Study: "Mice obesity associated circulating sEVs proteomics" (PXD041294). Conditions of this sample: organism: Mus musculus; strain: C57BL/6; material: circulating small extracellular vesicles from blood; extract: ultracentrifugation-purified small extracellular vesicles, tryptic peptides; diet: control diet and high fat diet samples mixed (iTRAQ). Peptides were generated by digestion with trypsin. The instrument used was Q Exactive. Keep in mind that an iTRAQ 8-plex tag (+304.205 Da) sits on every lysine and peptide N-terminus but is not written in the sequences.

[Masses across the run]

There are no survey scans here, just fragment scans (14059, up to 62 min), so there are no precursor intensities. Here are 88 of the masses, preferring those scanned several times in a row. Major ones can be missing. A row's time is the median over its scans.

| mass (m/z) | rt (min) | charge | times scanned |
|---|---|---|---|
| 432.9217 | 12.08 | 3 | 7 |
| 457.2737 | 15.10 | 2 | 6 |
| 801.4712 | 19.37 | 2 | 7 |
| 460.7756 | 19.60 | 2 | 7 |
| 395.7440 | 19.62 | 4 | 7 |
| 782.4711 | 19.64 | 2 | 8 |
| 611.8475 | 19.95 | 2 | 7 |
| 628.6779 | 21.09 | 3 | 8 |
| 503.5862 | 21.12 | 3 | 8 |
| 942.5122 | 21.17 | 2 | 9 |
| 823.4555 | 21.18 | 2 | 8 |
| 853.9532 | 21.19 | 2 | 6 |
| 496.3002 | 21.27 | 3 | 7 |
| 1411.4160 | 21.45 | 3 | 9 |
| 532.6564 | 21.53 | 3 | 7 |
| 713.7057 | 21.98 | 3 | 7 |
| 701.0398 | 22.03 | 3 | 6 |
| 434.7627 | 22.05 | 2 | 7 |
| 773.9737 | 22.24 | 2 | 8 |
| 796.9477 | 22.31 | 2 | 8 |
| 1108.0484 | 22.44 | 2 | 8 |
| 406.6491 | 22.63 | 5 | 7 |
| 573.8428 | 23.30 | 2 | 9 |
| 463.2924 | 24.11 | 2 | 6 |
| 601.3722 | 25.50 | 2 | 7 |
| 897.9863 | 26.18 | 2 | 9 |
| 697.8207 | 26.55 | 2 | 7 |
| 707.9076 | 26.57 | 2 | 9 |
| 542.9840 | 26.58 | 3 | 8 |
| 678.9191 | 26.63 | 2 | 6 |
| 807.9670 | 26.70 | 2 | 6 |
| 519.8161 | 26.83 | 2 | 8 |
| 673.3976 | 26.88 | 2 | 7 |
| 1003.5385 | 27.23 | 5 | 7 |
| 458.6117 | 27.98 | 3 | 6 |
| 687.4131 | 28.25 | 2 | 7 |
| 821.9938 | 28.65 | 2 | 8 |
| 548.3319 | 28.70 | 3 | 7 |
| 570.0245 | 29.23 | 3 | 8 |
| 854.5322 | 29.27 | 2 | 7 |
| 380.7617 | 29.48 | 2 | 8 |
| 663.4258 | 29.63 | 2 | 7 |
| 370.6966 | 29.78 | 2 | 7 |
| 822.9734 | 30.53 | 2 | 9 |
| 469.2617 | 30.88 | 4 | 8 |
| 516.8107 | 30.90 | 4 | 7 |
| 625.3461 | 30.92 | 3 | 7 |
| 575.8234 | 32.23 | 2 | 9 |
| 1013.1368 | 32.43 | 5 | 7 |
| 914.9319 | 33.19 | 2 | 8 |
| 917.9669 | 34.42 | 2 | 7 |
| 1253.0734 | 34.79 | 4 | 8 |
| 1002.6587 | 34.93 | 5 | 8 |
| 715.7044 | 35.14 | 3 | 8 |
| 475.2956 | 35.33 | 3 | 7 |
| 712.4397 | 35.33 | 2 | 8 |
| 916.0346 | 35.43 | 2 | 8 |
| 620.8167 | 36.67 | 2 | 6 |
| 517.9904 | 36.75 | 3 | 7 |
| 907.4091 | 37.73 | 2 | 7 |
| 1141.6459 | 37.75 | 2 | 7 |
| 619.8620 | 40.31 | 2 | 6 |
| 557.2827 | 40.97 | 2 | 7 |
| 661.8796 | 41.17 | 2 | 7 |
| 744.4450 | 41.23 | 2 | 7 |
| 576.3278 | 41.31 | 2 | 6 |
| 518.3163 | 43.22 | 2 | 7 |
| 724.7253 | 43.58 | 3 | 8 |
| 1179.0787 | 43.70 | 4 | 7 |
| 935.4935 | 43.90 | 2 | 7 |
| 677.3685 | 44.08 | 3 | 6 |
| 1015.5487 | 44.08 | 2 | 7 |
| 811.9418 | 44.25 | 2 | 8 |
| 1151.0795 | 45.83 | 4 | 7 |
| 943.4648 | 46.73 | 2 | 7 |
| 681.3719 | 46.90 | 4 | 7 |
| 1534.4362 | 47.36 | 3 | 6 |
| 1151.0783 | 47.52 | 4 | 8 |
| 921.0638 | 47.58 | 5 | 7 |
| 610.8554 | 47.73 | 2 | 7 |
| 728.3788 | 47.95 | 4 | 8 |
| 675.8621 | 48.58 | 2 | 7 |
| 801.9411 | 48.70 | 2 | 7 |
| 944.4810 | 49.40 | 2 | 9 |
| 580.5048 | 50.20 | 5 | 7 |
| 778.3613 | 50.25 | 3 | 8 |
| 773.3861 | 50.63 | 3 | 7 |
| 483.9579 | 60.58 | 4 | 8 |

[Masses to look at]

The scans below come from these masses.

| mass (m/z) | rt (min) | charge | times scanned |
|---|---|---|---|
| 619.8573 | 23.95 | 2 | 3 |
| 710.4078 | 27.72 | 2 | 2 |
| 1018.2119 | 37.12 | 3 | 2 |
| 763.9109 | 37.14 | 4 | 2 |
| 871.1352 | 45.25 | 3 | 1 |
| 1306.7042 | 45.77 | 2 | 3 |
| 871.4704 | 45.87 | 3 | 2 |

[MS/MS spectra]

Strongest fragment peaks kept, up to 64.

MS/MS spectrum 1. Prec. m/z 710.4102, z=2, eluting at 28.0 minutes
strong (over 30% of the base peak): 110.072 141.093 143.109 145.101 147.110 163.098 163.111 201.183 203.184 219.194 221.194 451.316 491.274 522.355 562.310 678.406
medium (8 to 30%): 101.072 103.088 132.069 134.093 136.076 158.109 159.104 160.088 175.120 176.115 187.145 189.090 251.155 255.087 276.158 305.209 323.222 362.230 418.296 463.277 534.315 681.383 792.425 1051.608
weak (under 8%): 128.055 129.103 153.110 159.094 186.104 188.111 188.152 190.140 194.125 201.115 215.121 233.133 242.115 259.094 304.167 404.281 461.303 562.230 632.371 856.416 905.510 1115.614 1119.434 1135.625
Fragment annotation: 451.316 -> y1, 362.230 -> b1, 491.274 -> b2, 562.310 -> b3, 856.416 -> b5, 463.277 -> a2, 534.315 -> a3, 678.406 -> parent-64^2, 305.209 -> intact tag
Rank 1: GEAFM[Oxidation]LK, possible

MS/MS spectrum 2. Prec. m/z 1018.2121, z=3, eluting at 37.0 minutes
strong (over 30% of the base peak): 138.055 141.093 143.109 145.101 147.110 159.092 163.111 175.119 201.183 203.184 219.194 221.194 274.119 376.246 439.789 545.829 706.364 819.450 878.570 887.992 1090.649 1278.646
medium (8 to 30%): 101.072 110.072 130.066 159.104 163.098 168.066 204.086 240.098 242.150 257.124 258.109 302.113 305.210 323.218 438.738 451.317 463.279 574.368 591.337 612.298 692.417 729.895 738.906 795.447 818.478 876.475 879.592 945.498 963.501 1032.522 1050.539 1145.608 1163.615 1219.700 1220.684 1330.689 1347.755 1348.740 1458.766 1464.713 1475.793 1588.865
Fragment annotation: 175.119 -> y1, 878.570 -> y5, 439.789 -> y5^2, 1090.649 -> y7, 545.829 -> y7^2, 1219.700 -> y8, 1347.755 -> y9, 1475.793 -> y10, 1588.865 -> y11, 887.992 -> y12^2, 945.498 -> y13^2, 376.246 -> b1, 463.279 -> b2, 591.337 -> b3, 706.364 -> b4, 819.450 -> b5, 876.475 -> b6, 963.501 -> b7, 1050.539 -> b8, 1163.615 -> b9, 1278.646 -> b10, 1464.713 -> b11, 1458.766 -> y10-17, 729.895 -> y10-17^2, 1330.689 -> y21-17^2, 1032.522 -> b8-18, 1145.608 -> b9-18, 240.098 -> QE-18 internal, 242.150 -> LQ internal, 257.124 -> QQ internal, 258.109 -> QE internal, 274.119 -> N[Deamidated]W-28 internal, 302.113 -> N[Deamidated]W internal, 101.072 -> imm(Q), 159.092 -> imm(W), 305.210 -> intact tag
Rank 1: ASQDIGSSLN[Deamidated]WLQQEPDGTIKR, probable

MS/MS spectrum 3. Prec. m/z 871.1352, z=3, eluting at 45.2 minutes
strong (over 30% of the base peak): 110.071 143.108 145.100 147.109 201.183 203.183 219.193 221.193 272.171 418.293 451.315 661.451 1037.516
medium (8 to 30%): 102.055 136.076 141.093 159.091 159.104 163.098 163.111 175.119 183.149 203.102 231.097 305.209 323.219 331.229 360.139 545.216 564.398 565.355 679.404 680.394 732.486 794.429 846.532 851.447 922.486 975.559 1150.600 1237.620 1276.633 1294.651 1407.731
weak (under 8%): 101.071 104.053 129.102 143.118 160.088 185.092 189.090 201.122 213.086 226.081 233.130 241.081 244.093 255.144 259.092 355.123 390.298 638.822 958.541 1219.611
Fragment annotation: 451.315 -> y1, 564.398 -> y2, 661.451 -> y3, 331.229 -> y3^2, 732.486 -> y4, 846.532 -> y5, 975.559 -> y6, 418.293 -> b1, 565.355 -> b2, 679.404 -> b3, 958.541 -> y6-17, 1219.611 -> b9-17, 1276.633 -> b10-17, 390.298 -> a1, 244.093 -> GAD internal, 360.139 -> TEE internal, 102.055 -> imm(E), 305.209 -> intact tag
Rank 1: IFNNGADLSGITEENAPLK, probable

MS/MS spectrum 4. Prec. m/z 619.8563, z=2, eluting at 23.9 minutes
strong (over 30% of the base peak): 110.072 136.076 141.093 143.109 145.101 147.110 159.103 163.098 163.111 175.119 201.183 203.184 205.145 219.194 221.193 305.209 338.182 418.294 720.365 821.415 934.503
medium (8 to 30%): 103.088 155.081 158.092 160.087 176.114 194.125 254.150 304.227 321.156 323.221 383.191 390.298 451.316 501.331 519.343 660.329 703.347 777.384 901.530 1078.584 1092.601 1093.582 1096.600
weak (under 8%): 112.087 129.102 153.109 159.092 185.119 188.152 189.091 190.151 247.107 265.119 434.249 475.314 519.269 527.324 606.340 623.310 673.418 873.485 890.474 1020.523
Fragment annotation: 175.119 -> y1, 338.182 -> y2, 623.310 -> y5, 720.365 -> y6, 821.415 -> y7, 418.294 -> b1, 519.343 -> b2, 673.418 -> b4, 901.530 -> b6, 158.092 -> y1-17, 321.156 -> y2-17, 703.347 -> y6-17, 501.331 -> b2-18, 390.298 -> a1, 254.150 -> PGV internal, 383.191 -> PGVE internal, 112.087 -> imm(R-17), 136.076 -> imm(Y)
Rank 1: LTPGVEYR, confident

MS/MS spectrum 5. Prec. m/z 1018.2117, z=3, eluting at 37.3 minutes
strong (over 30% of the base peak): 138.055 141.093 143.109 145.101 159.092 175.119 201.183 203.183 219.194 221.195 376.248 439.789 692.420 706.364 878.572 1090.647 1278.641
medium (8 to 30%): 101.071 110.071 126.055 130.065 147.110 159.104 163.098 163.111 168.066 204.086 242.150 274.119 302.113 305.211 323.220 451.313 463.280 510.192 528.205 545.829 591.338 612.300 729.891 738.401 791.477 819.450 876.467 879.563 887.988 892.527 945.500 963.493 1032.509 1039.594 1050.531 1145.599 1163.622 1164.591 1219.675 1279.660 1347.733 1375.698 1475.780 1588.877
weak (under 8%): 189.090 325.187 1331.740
The same precursor as scan 2 and at about the same time. Shared peaks include scan 2's y5^2, y7, y7^2, y8, y9, y11, y12^2 and y13^2.
Fragment annotation: 175.119 -> y1, 878.572 -> y5, 439.789 -> y5^2, 1090.647 -> y7, 545.829 -> y7^2, 1219.675 -> y8, 1347.733 -> y9, 738.401 -> y10^2, 1588.877 -> y11, 887.988 -> y12^2, 945.500 -> y13^2, 376.248 -> b1, 463.280 -> b2, 591.338 -> b3, 706.364 -> b4, 819.450 -> b5, 876.467 -> b6, 963.493 -> b7, 1050.531 -> b8, 1163.622 -> b9, 1278.641 -> b10, 729.891 -> y10-17^2, 1032.509 -> b8-18, 1145.599 -> b9-18, 242.150 -> LQ internal, 274.119 -> N[Deamidated]W-28 internal, 302.113 -> N[Deamidated]W internal, 101.071 -> imm(Q), 159.092 -> imm(W), 305.211 -> intact tag
Rank 1: ASQDIGSSLN[Deamidated]WLQQEPDGTIKR, probable or ASQDIGSSLNWLQQEPDGTIKR with an M+1 precursor, unlikely
Either deamidation, or the instrument picked a heavier isotope.

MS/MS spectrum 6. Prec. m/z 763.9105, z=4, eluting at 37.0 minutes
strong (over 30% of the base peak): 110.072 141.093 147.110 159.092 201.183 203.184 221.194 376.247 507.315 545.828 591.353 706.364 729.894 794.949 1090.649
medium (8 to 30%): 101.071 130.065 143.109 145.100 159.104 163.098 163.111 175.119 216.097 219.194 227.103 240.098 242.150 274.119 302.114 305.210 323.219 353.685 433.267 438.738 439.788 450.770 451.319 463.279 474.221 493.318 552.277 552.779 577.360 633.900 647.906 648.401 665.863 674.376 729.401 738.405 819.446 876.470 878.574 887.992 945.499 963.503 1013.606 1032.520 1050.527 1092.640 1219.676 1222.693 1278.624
The same neutral mass as scan 5, at another charge and at about the same time. Shared peaks include scan 5's y5, y5^2, y7, y7^2, y8, y10^2, y12^2 and y13^2.
Fragment annotation: 175.119 -> y1, 878.574 -> y5, 439.788 -> y5^2, 1090.649 -> y7, 545.828 -> y7^2, 1219.676 -> y8, 674.376 -> y9^2, 738.405 -> y10^2, 794.949 -> y11^2, 887.992 -> y12^2, 945.499 -> y13^2, 376.247 -> b1, 463.279 -> b2, 706.364 -> b4, 819.446 -> b5, 876.470 -> b6, 963.503 -> b7, 1050.527 -> b8, 1278.624 -> b10, 665.863 -> y9-17^2, 729.401 -> y10-18^2, 729.894 -> y10-17^2, 1032.520 -> b8-18, 216.097 -> SQ internal, 227.103 -> EP internal, 242.150 -> LQ internal, 274.119 -> N[Deamidated]W-28 internal, 302.114 -> N[Deamidated]W internal, 101.071 -> imm(Q), 159.092 -> imm(W), 305.210 -> intact tag
Rank 1: ASQDIGSSLN[Deamidated]WLQQEPDGTIKR, likely or ASQDIGSSLNWLQQEPDGTIKR with an M+1 precursor, unlikely
Either deamidation, or the instrument picked a heavier isotope.

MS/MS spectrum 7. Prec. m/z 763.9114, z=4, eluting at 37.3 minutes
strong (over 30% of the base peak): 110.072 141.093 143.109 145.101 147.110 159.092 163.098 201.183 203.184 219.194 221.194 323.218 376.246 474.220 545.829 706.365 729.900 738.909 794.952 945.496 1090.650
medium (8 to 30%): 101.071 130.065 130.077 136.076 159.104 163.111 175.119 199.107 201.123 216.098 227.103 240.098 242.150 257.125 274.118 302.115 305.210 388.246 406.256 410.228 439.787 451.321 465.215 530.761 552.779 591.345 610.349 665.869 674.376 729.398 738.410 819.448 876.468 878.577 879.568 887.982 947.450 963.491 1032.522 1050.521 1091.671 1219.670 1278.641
Fragment annotation: 175.119 -> y1, 878.577 -> y5, 439.787 -> y5^2, 1090.650 -> y7, 545.829 -> y7^2, 1219.670 -> y8, 610.349 -> y8^2, 674.376 -> y9^2, 738.410 -> y10^2, 794.952 -> y11^2, 887.982 -> y12^2, 376.246 -> b1, 591.345 -> b3, 706.365 -> b4, 819.448 -> b5, 876.468 -> b6, 963.491 -> b7, 1050.521 -> b8, 665.869 -> y9-17^2, 729.398 -> y10-18^2, 729.900 -> y10-17^2, 945.496 -> b7-18, 1032.522 -> b8-18, 101.071 -> imm(Q), 159.092 -> imm(W), 305.210 -> intact tag, 738.909 -> y10^2+i
Rank 1: ASQDIGSSLNWLQQEPDGTIKR with an M+1 precursor, possible or ASQDIGSSLN[Deamidated]WLQQEPDGTIKR, unlikely
Either deamidation, or the instrument picked a heavier isotope.

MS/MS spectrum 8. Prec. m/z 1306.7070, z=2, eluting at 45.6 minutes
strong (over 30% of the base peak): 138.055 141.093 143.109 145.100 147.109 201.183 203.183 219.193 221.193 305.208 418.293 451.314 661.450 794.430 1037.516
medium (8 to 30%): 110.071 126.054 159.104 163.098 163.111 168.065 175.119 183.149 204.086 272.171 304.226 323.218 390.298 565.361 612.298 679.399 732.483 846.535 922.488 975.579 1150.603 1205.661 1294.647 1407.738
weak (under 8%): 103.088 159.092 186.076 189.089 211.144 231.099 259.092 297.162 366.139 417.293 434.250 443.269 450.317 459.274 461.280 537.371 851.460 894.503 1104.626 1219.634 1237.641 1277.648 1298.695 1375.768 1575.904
Relative to scan 3, the neutral mass is about 1.02 Da heavier. Recurring here: that scan's b1, b2, b3, y1, y3, y4, y5 and y6.
Fragment annotation: 451.314 -> y1, 661.450 -> y3, 732.483 -> y4, 846.535 -> y5, 975.579 -> y6, 1104.626 -> y7, 1205.661 -> y8, 1375.768 -> y10, 1575.904 -> y12, 418.293 -> b1, 565.361 -> b2, 679.399 -> b3, 794.430 -> b4, 851.460 -> b5, 922.488 -> b6, 1037.516 -> b7, 1150.603 -> b8, 1237.641 -> b9, 1294.647 -> b10, 1407.738 -> b11, 1219.634 -> b9-18, 1277.648 -> b10-17, 390.298 -> a1, 537.371 -> a2, 183.149 -> PL-28 internal, 211.144 -> PL internal, 231.099 -> TE internal, 259.092 -> EE internal, 305.208 -> intact tag
Rank 1: IFNN[Deamidated]GADLSGITEENAPLK, confident

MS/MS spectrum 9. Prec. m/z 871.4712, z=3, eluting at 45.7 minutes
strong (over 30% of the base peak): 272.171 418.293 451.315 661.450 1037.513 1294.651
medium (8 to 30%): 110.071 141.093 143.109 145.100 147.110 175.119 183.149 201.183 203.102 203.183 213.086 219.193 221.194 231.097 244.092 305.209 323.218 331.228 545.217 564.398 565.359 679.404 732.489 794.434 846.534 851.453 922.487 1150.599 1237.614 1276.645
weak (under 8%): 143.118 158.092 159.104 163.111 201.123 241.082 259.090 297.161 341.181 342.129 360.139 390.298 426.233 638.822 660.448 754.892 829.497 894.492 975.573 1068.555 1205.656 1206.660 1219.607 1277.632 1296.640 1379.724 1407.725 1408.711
The same neutral mass as scan 8, at another charge and at about the same time. The peaks in common include that scan's b10, b11, y1, y3, y4, y5, y6 and y8.
Fragment annotation: 451.315 -> y1, 564.398 -> y2, 661.450 -> y3, 331.228 -> y3^2, 732.489 -> y4, 846.534 -> y5, 975.573 -> y6, 1205.656 -> y8, 418.293 -> b1, 565.359 -> b2, 679.404 -> b3, 794.434 -> b4, 851.453 -> b5, 922.487 -> b6, 1037.513 -> b7, 1150.599 -> b8, 1237.614 -> b9, 1294.651 -> b10, 1407.725 -> b11, 829.497 -> y5-17, 1219.607 -> b9-18, 1276.645 -> b10-18, 1277.632 -> b10-17, 390.298 -> a1, 894.492 -> a6, 201.123 -> LS internal, 203.102 -> TE-28 internal, 213.086 -> TE-18 internal, 231.097 -> TE internal, 241.082 -> EE-18 internal, 244.092 -> EN internal, 259.090 -> EE internal, 342.129 -> TEE-18 internal, 360.139 -> TEE internal, 305.209 -> intact tag, 1206.660 -> y8+i
Rank 1: IFNN[Deamidated]GADLSGITEENAPLK, confident

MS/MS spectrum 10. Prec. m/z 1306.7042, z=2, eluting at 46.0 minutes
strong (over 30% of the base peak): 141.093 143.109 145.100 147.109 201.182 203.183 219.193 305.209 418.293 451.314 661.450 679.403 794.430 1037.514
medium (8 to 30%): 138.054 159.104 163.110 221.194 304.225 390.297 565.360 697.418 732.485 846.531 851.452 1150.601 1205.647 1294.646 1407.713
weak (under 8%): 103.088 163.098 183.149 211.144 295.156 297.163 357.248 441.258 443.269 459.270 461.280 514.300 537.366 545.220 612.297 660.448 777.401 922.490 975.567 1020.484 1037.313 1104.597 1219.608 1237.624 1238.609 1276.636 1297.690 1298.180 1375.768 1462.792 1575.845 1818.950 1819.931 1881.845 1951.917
Same neutral mass as scan 9, at another charge and at about the same time. The peaks in common include that scan's b10, b11, y1, y3, y4, y5, y6 and y8.
Fragment annotation: 451.314 -> y1, 661.450 -> y3, 732.485 -> y4, 846.531 -> y5, 975.567 -> y6, 1104.597 -> y7, 1205.647 -> y8, 1375.768 -> y10, 1462.792 -> y11, 1818.950 -> y15, 418.293 -> b1, 565.360 -> b2, 679.403 -> b3, 794.430 -> b4, 851.452 -> b5, 922.490 -> b6, 1037.514 -> b7, 1150.601 -> b8, 1237.624 -> b9, 1294.646 -> b10, 1407.713 -> b11, 1951.917 -> b16, 777.401 -> b4-17, 1020.484 -> b7-17, 1219.608 -> b9-18, 1276.636 -> b10-18, 390.297 -> a1, 537.366 -> a2, 1297.690 -> parent-18^2, 1298.180 -> parent-17^2, 183.149 -> PL-28 internal, 211.144 -> PL internal, 305.209 -> intact tag
Rank 1: IFNN[Deamidated]GADLSGITEENAPLK, confident

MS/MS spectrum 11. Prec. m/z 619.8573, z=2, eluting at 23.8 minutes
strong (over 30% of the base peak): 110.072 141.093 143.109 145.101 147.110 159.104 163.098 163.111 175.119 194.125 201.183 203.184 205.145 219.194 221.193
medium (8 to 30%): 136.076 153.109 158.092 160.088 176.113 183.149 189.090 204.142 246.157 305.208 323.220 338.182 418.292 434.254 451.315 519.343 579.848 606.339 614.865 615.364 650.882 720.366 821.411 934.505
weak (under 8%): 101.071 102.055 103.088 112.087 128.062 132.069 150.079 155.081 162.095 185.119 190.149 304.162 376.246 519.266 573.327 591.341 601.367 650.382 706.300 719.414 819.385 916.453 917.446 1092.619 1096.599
The same precursor as scan 4 and at about the same time. The peaks in common include that scan's b1, b2, y1, y2, y6 and y7.
Fragment annotation: 175.119 -> y1, 338.182 -> y2, 720.366 -> y6, 821.411 -> y7, 418.292 -> b1, 519.343 -> b2, 158.092 -> y1-17, 102.055 -> imm(E), 112.087 -> imm(R-17), 136.076 -> imm(Y)
Rank 1: LTPGVEYR, probable

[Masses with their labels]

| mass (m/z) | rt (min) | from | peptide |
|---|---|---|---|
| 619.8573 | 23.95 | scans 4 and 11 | LTPGVEYR |
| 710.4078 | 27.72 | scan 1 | GEAFM[Oxidation]LK (uncertain) |
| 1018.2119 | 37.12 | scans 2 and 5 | ASQDIGSSLN[Deamidated]WLQQEPDGTIKR |
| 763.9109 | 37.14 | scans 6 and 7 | ASQDIGSSLN[Deamidated]WLQQEPDGTIKR (uncertain) |
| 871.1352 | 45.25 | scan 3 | IFNNGADLSGITEENAPLK |
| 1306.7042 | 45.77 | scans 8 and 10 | IFNN[Deamidated]GADLSGITEENAPLK |
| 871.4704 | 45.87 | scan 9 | IFNN[Deamidated]GADLSGITEENAPLK |